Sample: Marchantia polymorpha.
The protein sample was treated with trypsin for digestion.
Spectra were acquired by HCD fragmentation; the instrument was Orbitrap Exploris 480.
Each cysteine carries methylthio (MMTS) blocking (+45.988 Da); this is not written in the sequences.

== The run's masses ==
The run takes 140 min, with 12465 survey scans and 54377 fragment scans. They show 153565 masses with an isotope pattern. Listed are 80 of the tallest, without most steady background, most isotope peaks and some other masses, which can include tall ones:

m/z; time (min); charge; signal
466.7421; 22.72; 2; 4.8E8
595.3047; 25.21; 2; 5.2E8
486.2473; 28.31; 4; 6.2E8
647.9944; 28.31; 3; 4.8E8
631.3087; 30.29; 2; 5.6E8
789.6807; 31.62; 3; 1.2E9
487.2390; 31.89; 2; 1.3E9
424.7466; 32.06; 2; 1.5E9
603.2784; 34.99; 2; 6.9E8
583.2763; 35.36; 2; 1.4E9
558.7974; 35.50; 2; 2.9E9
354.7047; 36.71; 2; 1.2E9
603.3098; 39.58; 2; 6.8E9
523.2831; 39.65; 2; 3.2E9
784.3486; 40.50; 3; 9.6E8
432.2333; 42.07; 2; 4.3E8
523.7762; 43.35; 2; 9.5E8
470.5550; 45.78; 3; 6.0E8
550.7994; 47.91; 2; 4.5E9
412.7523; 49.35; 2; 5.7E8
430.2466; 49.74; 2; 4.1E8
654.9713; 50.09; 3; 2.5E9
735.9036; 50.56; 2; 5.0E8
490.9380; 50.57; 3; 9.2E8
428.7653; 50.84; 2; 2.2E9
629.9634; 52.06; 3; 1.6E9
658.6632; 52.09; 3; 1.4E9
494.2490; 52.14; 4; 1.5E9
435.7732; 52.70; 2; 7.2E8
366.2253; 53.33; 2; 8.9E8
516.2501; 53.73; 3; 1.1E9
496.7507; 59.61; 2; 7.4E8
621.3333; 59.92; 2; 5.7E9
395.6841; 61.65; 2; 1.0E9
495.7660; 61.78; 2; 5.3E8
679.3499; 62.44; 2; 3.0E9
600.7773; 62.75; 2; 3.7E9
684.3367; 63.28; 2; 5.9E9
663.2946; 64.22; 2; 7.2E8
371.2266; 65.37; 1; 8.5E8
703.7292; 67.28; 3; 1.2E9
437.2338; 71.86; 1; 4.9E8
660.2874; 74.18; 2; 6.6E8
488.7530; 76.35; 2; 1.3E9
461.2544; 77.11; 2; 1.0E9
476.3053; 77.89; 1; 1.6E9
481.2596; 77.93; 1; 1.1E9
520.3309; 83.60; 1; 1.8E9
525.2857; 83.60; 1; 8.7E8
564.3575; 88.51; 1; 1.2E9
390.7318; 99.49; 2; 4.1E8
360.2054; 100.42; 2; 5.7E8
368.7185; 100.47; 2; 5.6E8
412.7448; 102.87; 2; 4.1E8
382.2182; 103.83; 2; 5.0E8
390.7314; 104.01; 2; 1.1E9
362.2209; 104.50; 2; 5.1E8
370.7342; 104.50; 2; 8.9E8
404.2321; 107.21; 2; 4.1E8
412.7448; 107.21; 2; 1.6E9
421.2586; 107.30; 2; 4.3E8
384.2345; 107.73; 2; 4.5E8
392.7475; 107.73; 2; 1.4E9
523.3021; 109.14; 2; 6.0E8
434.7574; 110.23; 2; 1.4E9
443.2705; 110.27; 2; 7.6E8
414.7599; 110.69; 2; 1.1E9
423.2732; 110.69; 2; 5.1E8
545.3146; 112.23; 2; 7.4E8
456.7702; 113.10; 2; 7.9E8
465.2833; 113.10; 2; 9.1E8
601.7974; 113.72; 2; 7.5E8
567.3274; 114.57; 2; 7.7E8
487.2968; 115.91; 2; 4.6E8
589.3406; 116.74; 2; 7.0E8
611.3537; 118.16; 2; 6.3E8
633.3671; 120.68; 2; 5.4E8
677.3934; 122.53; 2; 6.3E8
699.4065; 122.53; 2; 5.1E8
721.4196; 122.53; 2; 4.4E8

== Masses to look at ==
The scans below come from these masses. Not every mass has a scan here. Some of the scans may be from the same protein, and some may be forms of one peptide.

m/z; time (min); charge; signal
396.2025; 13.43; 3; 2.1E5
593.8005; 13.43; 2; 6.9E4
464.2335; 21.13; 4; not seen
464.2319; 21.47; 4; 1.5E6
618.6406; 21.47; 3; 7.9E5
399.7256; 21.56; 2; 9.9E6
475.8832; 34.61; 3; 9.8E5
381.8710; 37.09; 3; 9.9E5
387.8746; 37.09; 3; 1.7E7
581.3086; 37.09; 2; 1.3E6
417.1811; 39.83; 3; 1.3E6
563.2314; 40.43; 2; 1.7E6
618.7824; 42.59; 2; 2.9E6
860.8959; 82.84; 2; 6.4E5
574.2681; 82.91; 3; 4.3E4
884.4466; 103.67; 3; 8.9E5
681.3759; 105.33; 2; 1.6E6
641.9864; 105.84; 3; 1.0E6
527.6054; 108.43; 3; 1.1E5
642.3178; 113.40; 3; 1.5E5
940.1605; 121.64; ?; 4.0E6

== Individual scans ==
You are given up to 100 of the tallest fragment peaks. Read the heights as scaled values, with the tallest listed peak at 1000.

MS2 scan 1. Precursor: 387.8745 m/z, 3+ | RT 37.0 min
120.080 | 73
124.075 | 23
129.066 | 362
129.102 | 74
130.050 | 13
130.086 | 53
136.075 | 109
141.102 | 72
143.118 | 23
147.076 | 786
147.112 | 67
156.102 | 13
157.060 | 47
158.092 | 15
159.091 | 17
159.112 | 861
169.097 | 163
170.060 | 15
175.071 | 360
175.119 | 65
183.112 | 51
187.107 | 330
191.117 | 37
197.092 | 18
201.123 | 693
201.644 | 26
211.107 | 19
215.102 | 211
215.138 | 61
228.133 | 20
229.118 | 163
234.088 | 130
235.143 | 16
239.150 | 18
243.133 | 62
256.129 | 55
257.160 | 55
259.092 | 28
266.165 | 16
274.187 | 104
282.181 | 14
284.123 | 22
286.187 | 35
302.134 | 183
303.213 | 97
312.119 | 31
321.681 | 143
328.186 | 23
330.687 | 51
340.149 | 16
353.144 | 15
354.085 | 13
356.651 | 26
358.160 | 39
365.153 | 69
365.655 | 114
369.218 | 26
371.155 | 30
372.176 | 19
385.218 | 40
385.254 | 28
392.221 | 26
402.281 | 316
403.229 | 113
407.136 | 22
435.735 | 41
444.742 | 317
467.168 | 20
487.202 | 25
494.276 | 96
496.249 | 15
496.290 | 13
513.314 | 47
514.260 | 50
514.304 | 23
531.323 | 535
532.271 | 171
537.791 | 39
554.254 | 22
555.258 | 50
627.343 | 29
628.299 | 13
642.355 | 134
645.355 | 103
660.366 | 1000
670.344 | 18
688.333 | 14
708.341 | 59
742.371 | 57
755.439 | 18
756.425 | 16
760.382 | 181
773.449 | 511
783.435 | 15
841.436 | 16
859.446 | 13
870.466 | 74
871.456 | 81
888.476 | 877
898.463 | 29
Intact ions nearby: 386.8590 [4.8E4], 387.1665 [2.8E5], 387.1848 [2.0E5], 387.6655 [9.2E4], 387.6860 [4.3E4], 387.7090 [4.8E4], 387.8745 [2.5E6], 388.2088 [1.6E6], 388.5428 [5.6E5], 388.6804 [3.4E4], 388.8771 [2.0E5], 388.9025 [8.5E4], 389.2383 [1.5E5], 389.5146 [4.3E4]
Candidate sequences:
1. SSVDLEEVRK - 99%
Source protein: Remorin C-terminal domain-containing protein (MARPO_0109s0057, A0A2R6WCS5)
Interpreted peaks: 147.112 y1 +K, 303.213 y2 +R, 402.281 y3 +V, 201.644 y3++, 531.323 y4 +E, 266.165 y4++, 660.366 y5 +E, 330.687 y5++, 773.449 y6 +L, 888.476 y7 +D, 444.742 y7++, 494.276 y8++ +V, 537.791 y9++ +S, 175.071 b2 +SS, 129.102 y1-H2O, 130.086 y1-NH3, 286.187 y2-NH3, 385.254 y3-NH3, 513.314 y4-H2O, 257.160 y4-H2O++, 642.355 y5-H2O, 321.681 y5-H2O++, 755.439 y6-H2O, 756.425 y6-NH3, 870.466 y7-H2O, 871.456 y7-NH3, 435.735 y7-H2O++, 157.060 b2-H2O, 256.129 b3-H2O, 371.155 b4-H2O, 147.076 a2, 159.112 internal SV-CO, 169.097 internal SV-H2O, 187.107 internal SV, 201.123 internal DL-CO, 215.102 internal VD, 215.138 internal LE-CO, 229.118 internal DL, 243.133 internal LE, 259.092 internal EE, 284.123 internal SVD-H2O, 302.134 internal SVD, 328.186 internal VDL, 340.149 internal DLE-H2O, 358.160 internal DLE, 372.176 internal LEE, 385.218 internal EVR, 487.202 internal DLEE, 514.260 internal EEVR

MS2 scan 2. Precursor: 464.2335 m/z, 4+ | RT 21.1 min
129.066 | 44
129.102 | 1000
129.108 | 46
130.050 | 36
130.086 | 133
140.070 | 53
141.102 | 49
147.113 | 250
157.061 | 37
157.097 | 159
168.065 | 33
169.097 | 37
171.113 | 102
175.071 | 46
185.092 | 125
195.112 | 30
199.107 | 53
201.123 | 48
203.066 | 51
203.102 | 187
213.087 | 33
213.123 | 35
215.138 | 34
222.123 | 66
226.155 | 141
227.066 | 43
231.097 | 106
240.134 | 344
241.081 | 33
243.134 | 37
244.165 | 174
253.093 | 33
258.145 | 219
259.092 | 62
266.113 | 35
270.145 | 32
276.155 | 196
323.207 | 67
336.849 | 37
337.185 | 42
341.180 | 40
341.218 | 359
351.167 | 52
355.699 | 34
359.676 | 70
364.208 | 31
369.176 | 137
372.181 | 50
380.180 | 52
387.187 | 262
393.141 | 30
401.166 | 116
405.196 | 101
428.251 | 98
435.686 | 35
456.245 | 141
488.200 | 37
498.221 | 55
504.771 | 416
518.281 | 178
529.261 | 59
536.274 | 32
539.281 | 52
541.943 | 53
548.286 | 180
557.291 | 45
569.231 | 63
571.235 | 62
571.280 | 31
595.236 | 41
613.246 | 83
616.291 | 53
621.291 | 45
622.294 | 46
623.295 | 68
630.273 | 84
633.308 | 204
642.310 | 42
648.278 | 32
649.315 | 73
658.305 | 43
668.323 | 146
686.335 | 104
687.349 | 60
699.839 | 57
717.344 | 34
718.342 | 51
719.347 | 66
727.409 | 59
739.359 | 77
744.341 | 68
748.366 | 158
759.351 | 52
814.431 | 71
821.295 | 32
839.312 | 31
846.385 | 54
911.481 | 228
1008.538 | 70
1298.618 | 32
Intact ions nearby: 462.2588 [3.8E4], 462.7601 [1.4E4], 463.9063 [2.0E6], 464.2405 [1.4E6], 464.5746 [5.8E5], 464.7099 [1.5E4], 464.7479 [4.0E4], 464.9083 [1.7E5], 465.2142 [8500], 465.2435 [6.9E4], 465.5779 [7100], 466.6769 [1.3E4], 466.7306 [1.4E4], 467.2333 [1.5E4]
Candidate sequences:
1. TEKPTSDSPPKEESPPK - 99%
Source protein: Remorin C-terminal domain-containing protein (MARPO_0109s0057, A0A2R6WCS5)
Interpreted peaks: 147.113 y1 +K, 244.165 y2 +P, 341.218 y3 +P, 171.113 y3++, 428.251 y4 +S, 686.335 y6 +EE, 814.431 y7 +K, 911.481 y8 +P, 1008.538 y9 +P, 504.771 y9++, 336.849 y9+++, 548.286 y10++ +S, 699.839 y13++ +TSD, 748.366 y14++ +P, 541.943 y15+++ +K, 231.097 b2 +TE, 456.245 b4 +KP, 557.291 b5 +T, 759.351 b7 +SD, 380.180 b7++, 846.385 b8 +S, 649.315 b12++, 129.102 y1-H2O, 130.086 y1-NH3, 226.155 y2-H2O, 323.207 y3-H2O, 668.323 y6-H2O, 739.359 y14-H2O++, 213.087 b2-H2O, 341.180 b3-H2O, 539.281 b5-H2O, 270.145 b5-H2O++, 203.102 a2, 369.176 internal KEE-H2O, 387.187 internal KEE, 401.166 internal PTSD, 488.200 internal PTSDS, 337.185 y9+++ 13C

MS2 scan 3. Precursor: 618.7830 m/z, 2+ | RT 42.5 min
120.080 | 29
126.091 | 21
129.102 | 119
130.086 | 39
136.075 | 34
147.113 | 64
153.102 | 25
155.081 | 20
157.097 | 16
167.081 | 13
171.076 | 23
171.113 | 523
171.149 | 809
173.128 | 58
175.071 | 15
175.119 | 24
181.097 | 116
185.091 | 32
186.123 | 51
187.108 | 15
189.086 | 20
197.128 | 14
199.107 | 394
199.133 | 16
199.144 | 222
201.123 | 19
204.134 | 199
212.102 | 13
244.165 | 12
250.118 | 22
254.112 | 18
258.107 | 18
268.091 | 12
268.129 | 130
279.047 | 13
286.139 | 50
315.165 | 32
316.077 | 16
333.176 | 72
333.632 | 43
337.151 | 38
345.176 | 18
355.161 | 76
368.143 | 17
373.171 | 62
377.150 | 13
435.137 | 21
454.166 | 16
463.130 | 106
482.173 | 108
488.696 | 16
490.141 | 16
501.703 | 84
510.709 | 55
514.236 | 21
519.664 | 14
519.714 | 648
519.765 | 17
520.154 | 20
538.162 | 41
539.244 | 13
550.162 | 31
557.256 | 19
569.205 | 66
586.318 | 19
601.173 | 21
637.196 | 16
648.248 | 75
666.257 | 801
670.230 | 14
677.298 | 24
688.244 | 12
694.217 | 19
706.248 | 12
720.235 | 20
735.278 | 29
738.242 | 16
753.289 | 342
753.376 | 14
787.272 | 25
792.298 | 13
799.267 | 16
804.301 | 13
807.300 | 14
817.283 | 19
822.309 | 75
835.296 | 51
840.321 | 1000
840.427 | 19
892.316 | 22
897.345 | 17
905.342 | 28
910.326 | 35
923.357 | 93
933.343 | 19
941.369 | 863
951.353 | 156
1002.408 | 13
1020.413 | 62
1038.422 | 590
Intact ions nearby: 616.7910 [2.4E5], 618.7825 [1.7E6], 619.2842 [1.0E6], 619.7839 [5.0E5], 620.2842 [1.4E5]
Candidate sequences:
1. VVPTSSPSCEGK - 99%
Source protein: Remorin C-terminal domain-containing protein (MARPO_0109s0057, A0A2R6WCS5)
Interpreted peaks: 147.113 y1 +K, 204.134 y2 +G, 333.176 y3 +E, 482.173 y4 +C, 569.205 y5 +S, 666.257 y6 +P, 333.632 y6++, 753.289 y7 +S, 377.150 y7++, 840.321 y8 +S, 941.369 y9 +T, 1038.422 y10 +P, 519.714 y10++, 199.144 b2 +VV, 129.102 y1-H2O, 130.086 y1-NH3, 186.123 y2-H2O, 187.108 y2-NH3, 315.165 y3-H2O, 648.248 y6-H2O, 735.278 y7-H2O, 368.143 y7-H2O++, 822.309 y8-H2O, 923.357 y9-H2O, 1020.413 y10-H2O, 510.709 y10-H2O++, 171.149 a2, 157.097 internal SP-CO, 167.081 internal SP-H2O, 171.076 internal TS-H2O, 171.113 internal PT-CO, 175.071 internal SS, 181.097 internal PT-H2O, 185.091 internal SP, 189.086 internal TS, 197.128 internal VP, 199.107 internal PT, 268.129 internal PTS-H2O, 279.047 internal CE, 286.139 internal PTS, 373.171 internal PTSS, 463.130 internal PSCE, 520.154 internal PSCEG, 557.256 internal PTSSPS

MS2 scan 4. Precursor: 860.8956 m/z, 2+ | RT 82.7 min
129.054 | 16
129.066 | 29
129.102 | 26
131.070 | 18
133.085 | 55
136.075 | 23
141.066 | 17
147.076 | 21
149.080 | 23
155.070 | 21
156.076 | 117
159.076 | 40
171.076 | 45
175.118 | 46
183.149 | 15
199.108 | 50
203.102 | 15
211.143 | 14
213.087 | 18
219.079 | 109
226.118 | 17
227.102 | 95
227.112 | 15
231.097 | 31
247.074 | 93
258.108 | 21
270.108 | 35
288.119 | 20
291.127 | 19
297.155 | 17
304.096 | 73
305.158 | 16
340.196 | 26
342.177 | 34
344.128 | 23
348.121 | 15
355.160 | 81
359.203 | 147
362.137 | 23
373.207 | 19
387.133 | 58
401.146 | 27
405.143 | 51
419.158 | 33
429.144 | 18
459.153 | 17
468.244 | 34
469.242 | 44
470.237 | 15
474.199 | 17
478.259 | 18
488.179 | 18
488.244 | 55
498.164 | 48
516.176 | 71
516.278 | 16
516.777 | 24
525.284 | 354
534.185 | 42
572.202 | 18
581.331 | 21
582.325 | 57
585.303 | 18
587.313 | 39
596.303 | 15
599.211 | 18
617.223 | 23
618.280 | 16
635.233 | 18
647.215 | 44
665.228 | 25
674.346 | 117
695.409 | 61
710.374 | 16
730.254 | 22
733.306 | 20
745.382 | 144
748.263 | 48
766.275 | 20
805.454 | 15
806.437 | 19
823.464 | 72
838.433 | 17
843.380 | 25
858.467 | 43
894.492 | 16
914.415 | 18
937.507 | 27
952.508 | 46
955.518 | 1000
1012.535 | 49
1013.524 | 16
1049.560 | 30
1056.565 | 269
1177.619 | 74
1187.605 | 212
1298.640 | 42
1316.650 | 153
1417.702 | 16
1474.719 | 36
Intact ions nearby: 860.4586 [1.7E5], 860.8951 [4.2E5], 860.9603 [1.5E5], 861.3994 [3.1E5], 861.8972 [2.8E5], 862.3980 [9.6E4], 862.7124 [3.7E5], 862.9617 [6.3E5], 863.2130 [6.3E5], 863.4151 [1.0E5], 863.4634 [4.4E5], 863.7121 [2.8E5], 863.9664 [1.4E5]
Candidate sequences:
1. DMGTEMTPIASVEPSR - 99%
Source protein: Remorin C-terminal domain-containing protein (MARPO_0109s0057, A0A2R6WCS5)
Interpreted peaks: 175.118 y1 +R, 359.203 y3 +PS, 488.244 y4 +E, 587.313 y5 +V, 674.346 y6 +S, 745.382 y7 +A, 858.467 y8 +I, 955.518 y9 +P, 478.259 y9++, 1056.565 y10 +T, 1187.605 y11 +M, 1316.650 y12 +E, 1417.702 y13 +T, 1474.719 y14 +G, 247.074 b2 +DM, 304.096 b3 +G, 405.143 b4 +T, 534.185 b5 +E, 665.228 b6 +M, 766.275 b7 +T, 342.177 y3-NH3, 470.237 y4-H2O, 937.507 y9-H2O, 585.303 y11-H2O++, 1298.640 y12-H2O, 387.133 b4-H2O, 516.176 b5-H2O, 647.215 b6-H2O, 748.263 b7-H2O, 219.079 a2, 141.066 internal GT-H2O, 159.076 internal GT, 183.149 internal PI-CO, 199.108 internal TP, 203.102 internal TE-CO, 211.143 internal PI, 213.087 internal TE-H2O, 227.102 internal EP, 231.097 internal TE, 270.108 internal GTE-H2O, 288.119 internal GTE, 344.128 internal TEM-H2O, 362.137 internal TEM, 419.158 internal MGTE

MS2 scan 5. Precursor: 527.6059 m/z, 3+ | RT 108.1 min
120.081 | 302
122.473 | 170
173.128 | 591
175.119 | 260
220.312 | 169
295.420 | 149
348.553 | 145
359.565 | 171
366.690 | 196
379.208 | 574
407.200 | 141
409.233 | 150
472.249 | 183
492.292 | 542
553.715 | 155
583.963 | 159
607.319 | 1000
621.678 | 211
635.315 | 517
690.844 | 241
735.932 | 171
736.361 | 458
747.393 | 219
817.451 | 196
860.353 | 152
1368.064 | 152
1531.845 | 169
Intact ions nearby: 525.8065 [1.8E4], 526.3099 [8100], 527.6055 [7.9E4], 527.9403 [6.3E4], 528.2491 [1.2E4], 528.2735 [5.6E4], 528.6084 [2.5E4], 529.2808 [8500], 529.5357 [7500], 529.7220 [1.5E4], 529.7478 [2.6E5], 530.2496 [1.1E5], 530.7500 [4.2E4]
Candidate sequences:
1. SLDRYPLEDLFGR - 99%
Source protein: Remorin C-terminal domain-containing protein (MARPO_0109s0057, A0A2R6WCS5)
Interpreted peaks: 175.119 y1 +R, 379.208 y3 +FG, 492.292 y4 +L, 607.319 y5 +D, 736.361 y6 +E, 690.844 y11++, 747.393 y12++ +L, 472.249 b4, 635.315 b5 +Y, 366.690 b6++ +P, 173.128 a2, 120.081 F immonium

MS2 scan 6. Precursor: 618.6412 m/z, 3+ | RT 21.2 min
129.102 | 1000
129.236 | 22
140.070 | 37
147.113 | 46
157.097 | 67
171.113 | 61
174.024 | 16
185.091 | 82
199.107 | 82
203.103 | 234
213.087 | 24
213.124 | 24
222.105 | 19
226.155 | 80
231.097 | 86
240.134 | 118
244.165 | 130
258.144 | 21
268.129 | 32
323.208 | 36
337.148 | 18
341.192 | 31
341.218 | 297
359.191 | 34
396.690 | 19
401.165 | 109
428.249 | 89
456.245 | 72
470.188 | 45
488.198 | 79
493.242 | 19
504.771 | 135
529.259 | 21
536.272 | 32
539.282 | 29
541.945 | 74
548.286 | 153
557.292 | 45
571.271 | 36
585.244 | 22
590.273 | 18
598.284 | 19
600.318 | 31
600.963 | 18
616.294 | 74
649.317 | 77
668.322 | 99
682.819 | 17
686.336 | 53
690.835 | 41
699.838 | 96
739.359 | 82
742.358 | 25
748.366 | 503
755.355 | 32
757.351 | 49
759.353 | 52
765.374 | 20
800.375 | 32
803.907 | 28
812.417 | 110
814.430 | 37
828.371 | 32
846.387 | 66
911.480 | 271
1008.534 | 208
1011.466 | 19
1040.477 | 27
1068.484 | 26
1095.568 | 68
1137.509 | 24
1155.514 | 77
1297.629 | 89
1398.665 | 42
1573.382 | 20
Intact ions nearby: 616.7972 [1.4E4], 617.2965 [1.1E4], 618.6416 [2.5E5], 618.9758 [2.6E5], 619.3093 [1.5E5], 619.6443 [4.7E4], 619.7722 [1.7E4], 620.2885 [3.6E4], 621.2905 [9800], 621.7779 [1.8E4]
Same neutral mass as scan 2, in a different charge state and at about the same time. The peaks in common include that scan's y7, y8, y9, y9++, y10++, y13++, y14++ and y15+++.
Candidate sequences:
1. TEKPTSDSPPKEESPPK - 99%
Source protein: Remorin C-terminal domain-containing protein (MARPO_0109s0057, A0A2R6WCS5)
Interpreted peaks: 147.113 y1 +K, 244.165 y2 +P, 341.218 y3 +P, 171.113 y3++, 428.249 y4 +S, 686.336 y6 +EE, 814.430 y7 +K, 911.480 y8 +P, 1008.534 y9 +P, 504.771 y9++, 1095.568 y10 +S, 548.286 y10++, 1398.665 y13 +TSD, 699.838 y13++, 748.366 y14++ +P, 812.417 y15++ +K, 541.945 y15+++, 231.097 b2 +TE, 359.191 b3 +K, 456.245 b4 +P, 557.292 b5 +T, 759.353 b7 +SD, 846.387 b8 +S, 1040.477 b10 +PP, 1297.629 b12 +KE, 649.317 b12++, 757.351 b14++ +ES, 129.102 y1-H2O, 226.155 y2-H2O, 323.208 y3-H2O, 668.322 y6-H2O, 690.835 y13-H2O++, 739.359 y14-H2O++, 803.907 y15-NH3++, 213.087 b2-H2O, 539.282 b5-H2O, 828.371 b8-H2O, 203.103 a2, 157.097 internal SP-CO, 185.091 internal SP, 199.107 internal PT, 240.134 internal EK-H2O, 258.144 internal EK, 401.165 internal PTSD, 488.198 internal PTSDS, 571.271 internal PKEES

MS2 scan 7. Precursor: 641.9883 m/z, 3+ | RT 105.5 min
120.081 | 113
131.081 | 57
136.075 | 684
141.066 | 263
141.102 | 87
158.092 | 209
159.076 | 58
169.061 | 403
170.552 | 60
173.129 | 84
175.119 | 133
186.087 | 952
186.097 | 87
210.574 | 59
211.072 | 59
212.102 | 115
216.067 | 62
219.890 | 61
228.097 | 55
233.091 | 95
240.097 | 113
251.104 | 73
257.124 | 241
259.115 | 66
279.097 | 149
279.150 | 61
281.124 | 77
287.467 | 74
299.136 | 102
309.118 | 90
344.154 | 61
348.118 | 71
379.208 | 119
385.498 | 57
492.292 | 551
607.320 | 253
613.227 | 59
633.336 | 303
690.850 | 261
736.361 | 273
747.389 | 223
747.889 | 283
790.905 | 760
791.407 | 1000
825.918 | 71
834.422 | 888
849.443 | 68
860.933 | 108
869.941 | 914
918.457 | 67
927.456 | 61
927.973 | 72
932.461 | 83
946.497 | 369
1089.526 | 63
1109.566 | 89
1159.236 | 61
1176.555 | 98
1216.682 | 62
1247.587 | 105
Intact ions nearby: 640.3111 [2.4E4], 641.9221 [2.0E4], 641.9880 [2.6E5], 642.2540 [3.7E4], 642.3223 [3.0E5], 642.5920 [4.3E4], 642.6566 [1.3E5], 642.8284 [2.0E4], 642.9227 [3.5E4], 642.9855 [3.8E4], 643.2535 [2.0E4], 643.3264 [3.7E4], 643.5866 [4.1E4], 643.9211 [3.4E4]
Relative to scan 5, this peptide measures about 343.15 Da heavier. Recurring here: that scan's y1, y3, y4, y5, y6, y11++ and y12++.
Candidate sequences:
1. ANASSLDRYPLEDLFGR - 99%
Source protein: Remorin C-terminal domain-containing protein (MARPO_0109s0057, A0A2R6WCS5)
Interpreted peaks: 175.119 y1 +R, 379.208 y3 +FG, 492.292 y4 +L, 607.320 y5 +D, 736.361 y6 +E, 849.443 y7 +L, 946.497 y8 +P, 1109.566 y9 +Y, 633.336 y10++ +R, 690.850 y11++ +D, 747.389 y12++ +L, 790.905 y13++ +S, 834.422 y14++ +S, 869.941 y15++ +A, 186.087 b2 +AN, 257.124 b3 +A, 344.154 b4 +S, 860.933 y15-H2O++, 169.061 b2-NH3, 240.097 b3-NH3, 158.092 a2, 131.081 internal AS-CO, 141.066 internal AS-H2O, 159.076 internal AS, 120.081 F immonium, 136.075 Y immonium, 747.889 y12++ 13C, 791.407 y13++ 13C

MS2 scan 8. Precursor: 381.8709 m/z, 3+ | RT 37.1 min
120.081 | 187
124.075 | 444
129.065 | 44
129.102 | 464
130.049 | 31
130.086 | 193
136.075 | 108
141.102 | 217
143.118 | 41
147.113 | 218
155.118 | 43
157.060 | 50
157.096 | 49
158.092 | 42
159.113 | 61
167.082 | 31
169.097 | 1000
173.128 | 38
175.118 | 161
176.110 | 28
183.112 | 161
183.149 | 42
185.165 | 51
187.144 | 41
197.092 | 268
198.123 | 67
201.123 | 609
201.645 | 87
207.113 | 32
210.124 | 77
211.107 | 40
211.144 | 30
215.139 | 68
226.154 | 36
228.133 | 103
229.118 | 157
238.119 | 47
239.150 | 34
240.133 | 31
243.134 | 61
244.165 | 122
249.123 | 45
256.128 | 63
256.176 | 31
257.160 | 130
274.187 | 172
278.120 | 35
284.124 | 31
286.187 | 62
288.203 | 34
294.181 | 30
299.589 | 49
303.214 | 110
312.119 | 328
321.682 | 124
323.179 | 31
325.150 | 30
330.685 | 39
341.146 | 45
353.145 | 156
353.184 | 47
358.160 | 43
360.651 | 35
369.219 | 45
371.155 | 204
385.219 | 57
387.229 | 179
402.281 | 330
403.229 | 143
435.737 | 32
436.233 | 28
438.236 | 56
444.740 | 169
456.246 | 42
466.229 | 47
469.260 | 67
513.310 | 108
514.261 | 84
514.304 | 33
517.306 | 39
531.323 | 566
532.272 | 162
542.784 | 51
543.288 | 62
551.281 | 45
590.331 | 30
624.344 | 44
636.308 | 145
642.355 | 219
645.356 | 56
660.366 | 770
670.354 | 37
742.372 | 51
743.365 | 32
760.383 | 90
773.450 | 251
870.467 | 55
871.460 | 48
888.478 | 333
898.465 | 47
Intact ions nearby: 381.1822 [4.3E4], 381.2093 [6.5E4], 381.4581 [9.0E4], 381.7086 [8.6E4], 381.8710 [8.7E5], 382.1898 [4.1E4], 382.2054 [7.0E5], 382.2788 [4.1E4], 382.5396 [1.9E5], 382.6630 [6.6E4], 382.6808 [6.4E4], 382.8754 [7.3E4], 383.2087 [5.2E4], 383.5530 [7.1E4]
Candidate sequences:
1. SS(-18.01)VDLEEVRK - 45%
2. S(-18.01)SVDLEEVRK - 45%
Source protein: Remorin C-terminal domain-containing protein (MARPO_0109s0057, A0A2R6WCS5)
Interpreted peaks for the leading candidate: 147.113 y1 +K, 303.214 y2 +R, 402.281 y3 +V, 201.645 y3++, 531.323 y4 +E, 660.366 y5 +E, 330.685 y5++, 773.450 y6 +L, 387.229 y6++, 888.478 y7 +D, 444.740 y7++, 157.060 b2 +SS(-18.01), 256.128 b3 +V, 371.155 b4 +D, 129.102 y1-H2O, 130.086 y1-NH3, 286.187 y2-NH3, 513.310 y4-H2O, 257.160 y4-H2O++, 642.355 y5-H2O, 321.682 y5-H2O++, 870.467 y7-H2O, 435.737 y7-H2O++, 436.233 y7-NH3++, 238.119 b3-H2O, 353.145 b4-H2O, 466.229 b5-H2O, 129.065 a2, 228.133 a3, 284.124 internal S(-18.01)VD, 358.160 internal DLE, 385.219 internal EVR, 514.261 internal EEVR

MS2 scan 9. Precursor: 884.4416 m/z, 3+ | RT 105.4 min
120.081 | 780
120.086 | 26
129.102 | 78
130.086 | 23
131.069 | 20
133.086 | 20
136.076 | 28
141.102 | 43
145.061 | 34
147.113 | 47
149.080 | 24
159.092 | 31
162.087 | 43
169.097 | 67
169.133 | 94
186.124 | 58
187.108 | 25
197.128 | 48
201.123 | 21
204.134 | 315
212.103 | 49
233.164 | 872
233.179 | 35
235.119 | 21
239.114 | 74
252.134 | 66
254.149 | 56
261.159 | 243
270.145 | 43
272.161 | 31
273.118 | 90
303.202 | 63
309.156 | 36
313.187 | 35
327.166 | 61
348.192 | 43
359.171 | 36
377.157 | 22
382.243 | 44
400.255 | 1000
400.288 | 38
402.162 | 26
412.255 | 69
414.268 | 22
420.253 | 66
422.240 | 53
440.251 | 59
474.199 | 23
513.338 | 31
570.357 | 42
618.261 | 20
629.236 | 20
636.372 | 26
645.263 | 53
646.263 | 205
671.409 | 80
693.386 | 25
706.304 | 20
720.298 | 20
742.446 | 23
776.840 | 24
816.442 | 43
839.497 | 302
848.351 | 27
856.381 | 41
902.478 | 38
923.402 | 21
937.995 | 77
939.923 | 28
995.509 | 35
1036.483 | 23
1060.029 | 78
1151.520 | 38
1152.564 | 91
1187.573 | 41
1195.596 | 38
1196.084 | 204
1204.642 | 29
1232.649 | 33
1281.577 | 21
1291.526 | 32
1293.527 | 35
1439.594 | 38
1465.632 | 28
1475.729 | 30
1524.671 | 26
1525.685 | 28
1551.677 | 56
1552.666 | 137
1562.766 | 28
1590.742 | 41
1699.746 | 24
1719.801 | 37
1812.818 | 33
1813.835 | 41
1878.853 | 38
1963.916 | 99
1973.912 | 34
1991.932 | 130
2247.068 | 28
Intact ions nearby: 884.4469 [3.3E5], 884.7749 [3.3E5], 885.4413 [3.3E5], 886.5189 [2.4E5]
Candidate sequences:
1. FISGQEDAGN(+0.98)NRFDFLPATGIPVGK - 85%
2. FISGQEDAGNN(+0.98)RFDFLPATGIPVGK - 15%
Source protein: Remorin C-terminal domain-containing protein (MARPO_0109s0057, A0A2R6WCS5)
Interpreted peaks for the leading candidate: 147.113 y1 +K, 204.134 y2 +G, 303.202 y3 +V, 400.255 y4 +P, 513.338 y5 +I, 570.357 y6 +G, 671.409 y7 +T, 742.446 y8 +A, 839.497 y9 +P, 420.253 y9++, 816.442 y15++, 902.478 y17++ +GN(+0.98), 937.995 y18++ +A, 995.509 y19++ +D, 1060.029 y20++ +E, 1152.564 y22++ +GQ, 1196.084 y23++ +S, 261.159 b2 +FI, 348.192 b3 +S, 1552.666 b14, 776.840 b14++, 1699.746 b15 +F, 1812.818 b16 +L, 129.102 y1-H2O, 130.086 y1-NH3, 186.124 y2-H2O, 187.108 y2-NH3, 382.243 y4-H2O, 1187.573 y23-NH3++, 233.164 a2, 1524.671 a14, 141.102 internal PA-CO, 145.061 internal SG, 169.097 internal PA, 169.133 internal PV-CO, 197.128 internal PV, 201.123 internal IS, 252.134 internal PAT-H2O, 254.149 internal PVG, 270.145 internal PAT, 272.161 internal TGI, 273.118 internal SGQ, 327.166 internal PATG, 402.162 internal SGQE, 440.251 internal PATGI, 120.081 F immonium, 1525.685 a14 13C, 1813.835 b16 13C

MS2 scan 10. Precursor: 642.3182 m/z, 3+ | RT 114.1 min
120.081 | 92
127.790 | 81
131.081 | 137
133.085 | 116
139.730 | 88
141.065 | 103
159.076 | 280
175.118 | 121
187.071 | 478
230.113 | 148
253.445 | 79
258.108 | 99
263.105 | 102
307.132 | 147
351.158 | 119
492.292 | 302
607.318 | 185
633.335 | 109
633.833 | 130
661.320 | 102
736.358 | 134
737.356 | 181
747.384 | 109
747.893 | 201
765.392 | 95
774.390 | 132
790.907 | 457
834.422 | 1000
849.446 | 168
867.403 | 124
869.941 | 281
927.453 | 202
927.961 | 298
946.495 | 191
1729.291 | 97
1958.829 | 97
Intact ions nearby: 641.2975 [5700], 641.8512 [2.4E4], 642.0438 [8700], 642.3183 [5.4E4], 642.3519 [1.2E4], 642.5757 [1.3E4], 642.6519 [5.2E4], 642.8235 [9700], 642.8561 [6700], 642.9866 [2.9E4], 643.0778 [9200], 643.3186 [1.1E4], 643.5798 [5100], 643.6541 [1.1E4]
Against scan 7, this peptide measures about 0.99 Da heavier. The peaks in common include that scan's y6, y7, y8, y10++, y12++, y13++, y14++ and y15++. Moved by the same mass: that scan's b2 to 187.071, b3 to 258.108.
Candidate sequences:
1. AN(+0.98)ASSLDRYPLEDLFGR - 99%
Source protein: Remorin C-terminal domain-containing protein (MARPO_0109s0057, A0A2R6WCS5)
Interpreted peaks: 175.118 y1 +R, 492.292 y4 +LFG, 607.318 y5 +D, 736.358 y6 +E, 849.446 y7 +L, 946.495 y8 +P, 633.335 y10++ +RY, 747.384 y12++ +LD, 790.907 y13++ +S, 834.422 y14++ +S, 869.941 y15++ +A, 927.453 y16++ +N(+0.98), 187.071 b2 +AN(+0.98), 258.108 b3 +A, 867.403 b16-NH3++, 159.076 a2, 230.113 a3, 120.081 F immonium, 633.833 y10++ 13C, 927.961 y16++ 13C

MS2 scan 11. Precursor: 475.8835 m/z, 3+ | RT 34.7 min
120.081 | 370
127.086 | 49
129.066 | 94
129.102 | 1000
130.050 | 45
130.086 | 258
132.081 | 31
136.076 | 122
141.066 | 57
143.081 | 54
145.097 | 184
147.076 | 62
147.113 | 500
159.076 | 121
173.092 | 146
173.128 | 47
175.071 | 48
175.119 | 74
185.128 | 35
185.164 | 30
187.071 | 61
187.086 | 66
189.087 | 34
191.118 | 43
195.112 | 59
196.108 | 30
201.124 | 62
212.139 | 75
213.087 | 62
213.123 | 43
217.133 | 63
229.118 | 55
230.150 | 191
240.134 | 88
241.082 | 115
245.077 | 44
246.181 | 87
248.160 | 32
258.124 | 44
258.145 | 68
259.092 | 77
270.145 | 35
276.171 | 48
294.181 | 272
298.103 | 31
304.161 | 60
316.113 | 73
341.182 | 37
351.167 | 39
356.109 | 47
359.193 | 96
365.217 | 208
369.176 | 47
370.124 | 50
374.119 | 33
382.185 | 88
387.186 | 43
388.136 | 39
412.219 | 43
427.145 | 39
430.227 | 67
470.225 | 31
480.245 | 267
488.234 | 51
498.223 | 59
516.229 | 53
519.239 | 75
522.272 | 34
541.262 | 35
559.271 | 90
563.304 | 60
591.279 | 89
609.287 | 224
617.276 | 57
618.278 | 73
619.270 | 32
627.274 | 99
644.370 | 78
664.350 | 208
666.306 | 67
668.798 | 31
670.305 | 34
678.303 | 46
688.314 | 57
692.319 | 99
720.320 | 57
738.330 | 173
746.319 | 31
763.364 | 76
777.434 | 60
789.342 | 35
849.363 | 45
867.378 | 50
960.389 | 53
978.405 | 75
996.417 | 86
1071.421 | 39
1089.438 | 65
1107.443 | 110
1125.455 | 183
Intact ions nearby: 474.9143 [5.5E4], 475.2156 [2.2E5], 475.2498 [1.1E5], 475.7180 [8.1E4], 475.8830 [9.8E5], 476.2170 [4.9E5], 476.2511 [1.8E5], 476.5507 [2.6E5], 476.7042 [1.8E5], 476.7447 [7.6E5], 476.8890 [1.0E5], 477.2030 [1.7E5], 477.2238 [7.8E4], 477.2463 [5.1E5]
Candidate sequences:
1. ATKEEEEEDAFK - 99%
Source protein: Remorin C-terminal domain-containing protein (MARPO_0109s0057, A0A2R6WCS5)
Interpreted peaks: 147.113 y1 +K, 294.181 y2 +F, 365.217 y3 +A, 480.245 y4 +D, 609.287 y5 +E, 738.330 y6 +E, 867.378 y7 +E, 996.417 y8 +E, 1125.455 y9 +E, 627.274 y10++ +K, 173.092 b2 +AT, 430.227 b4 +KE, 559.271 b5 +E, 688.314 b6 +E, 129.102 y1-H2O, 130.086 y1-NH3, 276.171 y2-H2O, 591.279 y5-H2O, 720.320 y6-H2O, 849.363 y7-H2O, 978.405 y8-H2O, 1107.443 y9-H2O, 618.278 y10-H2O++, 668.798 y11-H2O++, 412.219 b4-H2O, 541.262 b5-H2O, 670.305 b6-H2O, 145.097 a2, 159.076 internal DA-CO, 187.071 internal DA, 212.139 internal TK-H2O, 230.150 internal TK, 240.134 internal KE-H2O, 241.082 internal EE-H2O, 245.077 internal ED, 258.145 internal KE, 259.092 internal EE, 298.103 internal EDA-H2O, 316.113 internal EDA, 341.182 internal TKE-H2O, 356.109 internal EED-H2O, 359.193 internal TKE, 369.176 internal KEE-H2O, 370.124 internal EEE-H2O, 374.119 internal EED, 387.186 internal KEE, 388.136 internal EEE, 488.234 internal TKEE, 516.229 internal KEEE, 120.081 F immonium

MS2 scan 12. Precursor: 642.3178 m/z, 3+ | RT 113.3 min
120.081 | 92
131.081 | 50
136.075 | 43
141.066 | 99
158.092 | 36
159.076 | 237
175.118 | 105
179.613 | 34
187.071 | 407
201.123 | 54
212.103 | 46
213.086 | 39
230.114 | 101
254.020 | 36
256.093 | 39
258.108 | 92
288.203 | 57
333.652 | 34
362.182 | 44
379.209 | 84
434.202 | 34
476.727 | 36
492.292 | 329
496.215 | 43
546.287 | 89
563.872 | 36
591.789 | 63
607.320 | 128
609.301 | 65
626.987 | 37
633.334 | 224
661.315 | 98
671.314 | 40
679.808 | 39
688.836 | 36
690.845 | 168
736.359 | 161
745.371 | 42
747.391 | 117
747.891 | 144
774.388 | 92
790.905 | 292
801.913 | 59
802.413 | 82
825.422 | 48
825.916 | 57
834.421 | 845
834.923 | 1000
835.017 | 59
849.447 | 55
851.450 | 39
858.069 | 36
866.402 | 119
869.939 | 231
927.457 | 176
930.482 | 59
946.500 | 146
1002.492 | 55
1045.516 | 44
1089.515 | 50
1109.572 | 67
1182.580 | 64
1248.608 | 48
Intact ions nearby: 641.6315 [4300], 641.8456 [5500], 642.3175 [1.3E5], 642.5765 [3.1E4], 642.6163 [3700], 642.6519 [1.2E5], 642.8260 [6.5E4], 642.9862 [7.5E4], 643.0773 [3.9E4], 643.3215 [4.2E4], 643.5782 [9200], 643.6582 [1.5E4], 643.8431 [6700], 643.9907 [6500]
The same precursor as scan 10. Recurring here: scan 10's y7, y8, y10++, y12++, y13++, y14++, y15++ and y16++.
Candidate sequences:
1. AN(+0.98)ASSLDRYPLEDLFGR - 99%
Source protein: Remorin C-terminal domain-containing protein (MARPO_0109s0057, A0A2R6WCS5)
Interpreted peaks: 175.118 y1 +R, 379.209 y3 +FG, 492.292 y4 +L, 607.320 y5 +D, 736.359 y6 +E, 849.447 y7 +L, 946.500 y8 +P, 1109.572 y9 +Y, 633.334 y10++ +R, 690.845 y11++ +D, 747.391 y12++ +L, 790.905 y13++ +S, 834.421 y14++ +S, 869.939 y15++ +A, 927.457 y16++ +N(+0.98), 187.071 b2 +AN(+0.98), 258.108 b3 +A, 158.092 y1-NH3, 362.182 y3-NH3, 825.422 y14-H2O++, 825.916 y14-NH3++, 159.076 a2, 230.114 a3, 201.123 internal SL, 120.081 F immonium, 136.075 Y immonium, 747.891 y12++ 13C, 834.923 y14++ 13C

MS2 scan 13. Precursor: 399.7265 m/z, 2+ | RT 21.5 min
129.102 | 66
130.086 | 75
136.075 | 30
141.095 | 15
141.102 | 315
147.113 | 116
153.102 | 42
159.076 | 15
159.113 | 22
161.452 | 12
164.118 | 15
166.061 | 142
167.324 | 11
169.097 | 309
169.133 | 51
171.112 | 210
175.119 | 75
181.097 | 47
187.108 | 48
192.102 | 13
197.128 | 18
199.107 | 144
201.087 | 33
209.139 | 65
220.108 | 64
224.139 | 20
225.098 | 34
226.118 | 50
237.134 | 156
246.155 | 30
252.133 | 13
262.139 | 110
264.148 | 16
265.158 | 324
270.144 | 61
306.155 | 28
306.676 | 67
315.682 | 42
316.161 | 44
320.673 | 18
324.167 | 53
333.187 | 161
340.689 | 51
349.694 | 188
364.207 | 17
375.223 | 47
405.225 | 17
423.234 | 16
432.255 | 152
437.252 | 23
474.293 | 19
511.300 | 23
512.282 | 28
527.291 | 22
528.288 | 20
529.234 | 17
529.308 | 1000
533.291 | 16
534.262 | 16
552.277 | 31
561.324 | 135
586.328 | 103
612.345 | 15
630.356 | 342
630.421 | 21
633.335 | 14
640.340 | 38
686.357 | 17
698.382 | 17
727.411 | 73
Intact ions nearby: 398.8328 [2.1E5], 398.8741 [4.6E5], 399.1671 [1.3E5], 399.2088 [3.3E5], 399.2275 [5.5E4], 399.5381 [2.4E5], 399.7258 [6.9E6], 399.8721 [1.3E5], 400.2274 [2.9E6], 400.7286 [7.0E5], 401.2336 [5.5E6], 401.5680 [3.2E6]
Candidate sequences:
1. APTPVSAR - 99%
Source protein: Remorin C-terminal domain-containing protein (MARPO_0109s0057, A0A2R6WCS5)
Interpreted peaks: 175.119 y1 +R, 246.155 y2 +A, 333.187 y3 +S, 432.255 y4 +V, 529.308 y5 +P, 265.158 y5++, 630.356 y6 +T, 315.682 y6++, 727.411 y7 +P, 364.207 y7++, 169.097 b2 +AP, 270.144 b3 +T, 316.161 y3-NH3, 511.300 y5-H2O, 512.282 y5-NH3, 612.345 y6-H2O, 306.676 y6-H2O++, 252.133 b3-H2O, 141.102 a2, 159.076 internal SA, 159.113 internal VS-CO, 169.133 internal PV-CO, 171.112 internal PT-CO, 181.097 internal PT-H2O, 187.108 internal VS, 197.128 internal PV, 199.107 internal PT

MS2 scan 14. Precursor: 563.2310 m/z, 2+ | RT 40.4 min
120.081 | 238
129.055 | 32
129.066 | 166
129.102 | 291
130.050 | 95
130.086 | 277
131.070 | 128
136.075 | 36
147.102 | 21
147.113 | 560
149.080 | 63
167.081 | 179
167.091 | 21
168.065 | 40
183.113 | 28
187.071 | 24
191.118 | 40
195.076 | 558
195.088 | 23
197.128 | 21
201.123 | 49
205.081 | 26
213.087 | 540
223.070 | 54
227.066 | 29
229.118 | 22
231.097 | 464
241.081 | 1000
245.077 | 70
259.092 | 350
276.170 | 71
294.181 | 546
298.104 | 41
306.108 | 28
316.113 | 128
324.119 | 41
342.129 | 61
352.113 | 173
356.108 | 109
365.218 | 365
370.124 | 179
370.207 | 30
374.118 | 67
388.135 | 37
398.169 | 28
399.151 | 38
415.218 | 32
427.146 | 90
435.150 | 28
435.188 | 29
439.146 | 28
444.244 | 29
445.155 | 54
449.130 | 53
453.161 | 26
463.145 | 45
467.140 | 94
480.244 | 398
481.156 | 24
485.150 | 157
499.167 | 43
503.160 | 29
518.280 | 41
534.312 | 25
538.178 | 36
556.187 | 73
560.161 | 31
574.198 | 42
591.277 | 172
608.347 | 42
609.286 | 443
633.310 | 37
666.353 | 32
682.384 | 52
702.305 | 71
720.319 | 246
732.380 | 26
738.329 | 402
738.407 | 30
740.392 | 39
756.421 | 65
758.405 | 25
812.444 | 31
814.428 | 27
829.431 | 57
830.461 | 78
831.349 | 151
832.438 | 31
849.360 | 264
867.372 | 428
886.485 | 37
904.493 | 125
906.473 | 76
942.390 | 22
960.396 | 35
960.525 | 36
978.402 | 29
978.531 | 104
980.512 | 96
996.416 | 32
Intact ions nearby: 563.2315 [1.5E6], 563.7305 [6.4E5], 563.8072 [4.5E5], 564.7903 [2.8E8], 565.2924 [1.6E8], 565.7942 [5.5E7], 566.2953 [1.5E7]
Compared with scan 11, this peptide measures about 300.18 Da lighter. The peaks in common include scan 11's y1, y2, y3, y4, y5, y6, y7 and y8. Moved by the same mass: scan 11's b5 to 259.092 (b2 here), b6 to 388.135 (b3 here).
Candidate sequences:
1. EEEEEDAFK - 99%
Source protein: Remorin C-terminal domain-containing protein (MARPO_0109s0057, A0A2R6WCS5)
Interpreted peaks: 147.113 y1 +K, 294.181 y2 +F, 365.218 y3 +A, 480.244 y4 +D, 609.286 y5 +E, 738.329 y6 +E, 867.372 y7 +E, 996.416 y8 +E, 259.092 b2 +EE, 388.135 b3 +E, 129.102 y1-H2O, 130.086 y1-NH3, 276.170 y2-H2O, 591.277 y5-H2O, 720.319 y6-H2O, 849.360 y7-H2O, 978.402 y8-H2O, 241.081 b2-H2O, 370.124 b3-H2O, 499.167 b4-H2O, 231.097 a2, 187.071 internal DA, 227.066 internal ED-H2O, 245.077 internal ED, 298.104 internal EDA-H2O, 316.113 internal EDA, 356.108 internal EED-H2O, 374.118 internal EED, 445.155 internal EEDA, 503.160 internal EEED, 120.081 F immonium

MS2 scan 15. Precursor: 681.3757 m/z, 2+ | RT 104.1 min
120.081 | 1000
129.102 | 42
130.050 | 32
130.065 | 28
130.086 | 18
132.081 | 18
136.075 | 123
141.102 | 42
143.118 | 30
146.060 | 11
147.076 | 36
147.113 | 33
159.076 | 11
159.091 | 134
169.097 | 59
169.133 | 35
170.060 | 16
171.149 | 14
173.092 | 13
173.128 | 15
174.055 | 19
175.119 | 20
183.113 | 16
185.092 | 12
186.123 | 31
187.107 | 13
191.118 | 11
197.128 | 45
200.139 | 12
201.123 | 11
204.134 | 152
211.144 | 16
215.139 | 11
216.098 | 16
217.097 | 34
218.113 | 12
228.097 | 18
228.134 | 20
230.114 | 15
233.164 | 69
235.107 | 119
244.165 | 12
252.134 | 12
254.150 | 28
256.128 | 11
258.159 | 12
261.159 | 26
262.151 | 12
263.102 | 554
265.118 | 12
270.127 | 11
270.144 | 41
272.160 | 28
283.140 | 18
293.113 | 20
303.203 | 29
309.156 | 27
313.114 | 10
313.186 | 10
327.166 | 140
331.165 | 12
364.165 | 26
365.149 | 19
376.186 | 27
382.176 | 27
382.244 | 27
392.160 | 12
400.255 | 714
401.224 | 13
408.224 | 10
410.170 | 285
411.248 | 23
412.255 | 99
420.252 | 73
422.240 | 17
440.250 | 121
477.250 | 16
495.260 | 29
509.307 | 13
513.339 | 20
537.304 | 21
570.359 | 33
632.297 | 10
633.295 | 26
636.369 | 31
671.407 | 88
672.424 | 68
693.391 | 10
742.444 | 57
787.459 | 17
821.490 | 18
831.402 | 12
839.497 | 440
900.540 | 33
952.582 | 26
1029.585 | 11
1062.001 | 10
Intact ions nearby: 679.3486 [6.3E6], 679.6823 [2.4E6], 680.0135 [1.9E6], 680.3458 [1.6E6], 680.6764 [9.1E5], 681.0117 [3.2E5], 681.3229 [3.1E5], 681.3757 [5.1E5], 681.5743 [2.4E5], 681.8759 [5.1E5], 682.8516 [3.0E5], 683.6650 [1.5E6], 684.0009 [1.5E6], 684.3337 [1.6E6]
Compared with scan 9, the neutral mass is about 1289.57 Da lighter. Shared peaks include scan 9's y3, y4, y5, y6, y7, y8, y9 and y9++. Shifted by that mass: scan 9's b14 to 263.102 (b2 here), b15 to 410.170 (b3 here).
Candidate sequences:
1. FDFLPATGIPVGK - 99%
Source protein: Remorin C-terminal domain-containing protein (MARPO_0109s0057, A0A2R6WCS5)
Interpreted peaks: 147.113 y1 +K, 204.134 y2 +G, 303.203 y3 +V, 400.255 y4 +P, 513.339 y5 +I, 570.359 y6 +G, 671.407 y7 +T, 742.444 y8 +A, 839.497 y9 +P, 420.252 y9++, 952.582 y10 +L, 263.102 b2 +FD, 410.170 b3 +F, 129.102 y1-H2O, 130.086 y1-NH3, 186.123 y2-H2O, 187.107 y2-NH3, 382.244 y4-H2O, 821.490 y9-H2O, 411.248 y9-H2O++, 392.160 b3-H2O, 831.402 b8-H2O, 235.107 a2, 382.176 a3, 141.102 internal PA-CO, 159.076 internal TG, 169.097 internal PA, 169.133 internal PV-CO, 173.092 internal AT, 197.128 internal PV, 211.144 internal LP, 230.114 internal ATG, 233.164 internal FL-CO, 252.134 internal PAT-H2O, 254.150 internal PVG, 261.159 internal FL, 270.144 internal PAT, 272.160 internal TGI, 327.166 internal PATG, 376.186 internal DFL, 440.250 internal PATGI, 537.304 internal PATGIP, 120.081 F immonium

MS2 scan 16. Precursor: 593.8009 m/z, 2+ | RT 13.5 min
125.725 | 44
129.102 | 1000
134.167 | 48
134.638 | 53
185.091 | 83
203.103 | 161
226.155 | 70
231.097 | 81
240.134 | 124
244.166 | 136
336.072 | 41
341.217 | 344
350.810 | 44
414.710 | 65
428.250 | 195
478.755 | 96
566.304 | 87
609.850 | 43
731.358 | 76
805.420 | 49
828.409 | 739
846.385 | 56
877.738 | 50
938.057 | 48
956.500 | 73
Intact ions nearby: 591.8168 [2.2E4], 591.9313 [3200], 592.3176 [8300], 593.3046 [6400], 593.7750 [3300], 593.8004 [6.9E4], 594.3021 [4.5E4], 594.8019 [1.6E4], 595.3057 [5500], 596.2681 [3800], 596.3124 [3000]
Against scan 6, this peptide measures about 667.31 Da lighter. The peaks in common include scan 6's b2, b8, y2, y3 and y4. Moved by the same mass, divided by the ion's charge: that scan's y13 to 731.358 (y7 here), y14++ to 414.710 (y8++ here), y15++ to 478.755 (y9++ here).
Candidate sequences:
1. TEKPTSDSPPK - 99%
Source protein: Remorin C-terminal domain-containing protein (MARPO_0109s0057, A0A2R6WCS5)
Interpreted peaks: 244.166 y2 +PK, 341.217 y3 +P, 428.250 y4 +S, 731.358 y7 +TSD, 828.409 y8 +P, 414.710 y8++, 956.500 y9 +K, 478.755 y9++, 231.097 b2 +TE, 846.385 b8, 129.102 y1-H2O, 226.155 y2-H2O, 203.103 a2, 185.091 internal SP

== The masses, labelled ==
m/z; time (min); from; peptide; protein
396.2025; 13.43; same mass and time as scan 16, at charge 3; TEKPTSDSPPK; Remorin C-terminal domain-containing protein (A0A2R6WCS5)
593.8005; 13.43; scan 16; TEKPTSDSPPK; Remorin C-terminal domain-containing protein (A0A2R6WCS5)
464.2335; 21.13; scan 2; TEKPTSDSPPKEESPPK; Remorin C-terminal domain-containing protein (A0A2R6WCS5)
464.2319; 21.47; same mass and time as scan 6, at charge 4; TEKPTSDSPPKEESPPK; Remorin C-terminal domain-containing protein (A0A2R6WCS5)
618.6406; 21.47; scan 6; TEKPTSDSPPKEESPPK; Remorin C-terminal domain-containing protein (A0A2R6WCS5)
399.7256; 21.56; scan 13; APTPVSAR; Remorin C-terminal domain-containing protein (A0A2R6WCS5)
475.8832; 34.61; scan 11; ATKEEEEEDAFK; Remorin C-terminal domain-containing protein (A0A2R6WCS5)
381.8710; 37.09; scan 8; SS(-18.01)VDLEEVRK (site uncertain); Remorin C-terminal domain-containing protein (A0A2R6WCS5)
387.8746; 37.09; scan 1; SSVDLEEVRK; Remorin C-terminal domain-containing protein (A0A2R6WCS5)
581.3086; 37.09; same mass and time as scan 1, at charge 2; SSVDLEEVRK; Remorin C-terminal domain-containing protein (A0A2R6WCS5)
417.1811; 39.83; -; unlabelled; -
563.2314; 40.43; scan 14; EEEEEDAFK; Remorin C-terminal domain-containing protein (A0A2R6WCS5)
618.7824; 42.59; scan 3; VVPTSSPSCEGK; Remorin C-terminal domain-containing protein (A0A2R6WCS5)
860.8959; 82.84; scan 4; DMGTEMTPIASVEPSR; Remorin C-terminal domain-containing protein (A0A2R6WCS5)
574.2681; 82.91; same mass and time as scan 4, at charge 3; DMGTEMTPIASVEPSR; Remorin C-terminal domain-containing protein (A0A2R6WCS5)
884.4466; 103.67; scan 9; FISGQEDAGN(+0.98)NRFDFLPATGIPVGK (site uncertain); Remorin C-terminal domain-containing protein (A0A2R6WCS5)
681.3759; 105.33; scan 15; FDFLPATGIPVGK; Remorin C-terminal domain-containing protein (A0A2R6WCS5)
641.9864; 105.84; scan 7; ANASSLDRYPLEDLFGR; Remorin C-terminal domain-containing protein (A0A2R6WCS5)
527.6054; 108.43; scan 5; SLDRYPLEDLFGR; Remorin C-terminal domain-containing protein (A0A2R6WCS5)
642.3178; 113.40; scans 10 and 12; AN(+0.98)ASSLDRYPLEDLFGR; Remorin C-terminal domain-containing protein (A0A2R6WCS5)
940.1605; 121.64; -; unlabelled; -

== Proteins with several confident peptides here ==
- Scans 1, 2, 3, 4, 5, 6, 7, 8, 9, 10, 11, 12, 13, 14, 15 and 16: 12 peptides of Remorin C-terminal domain-containing protein (MARPO_0109s0057, A0A2R6WCS5). These scans cover residues 536-560, 563-579, 604-620, 643-666, 684-695, 734-745 and 749-758 of its 873 residues.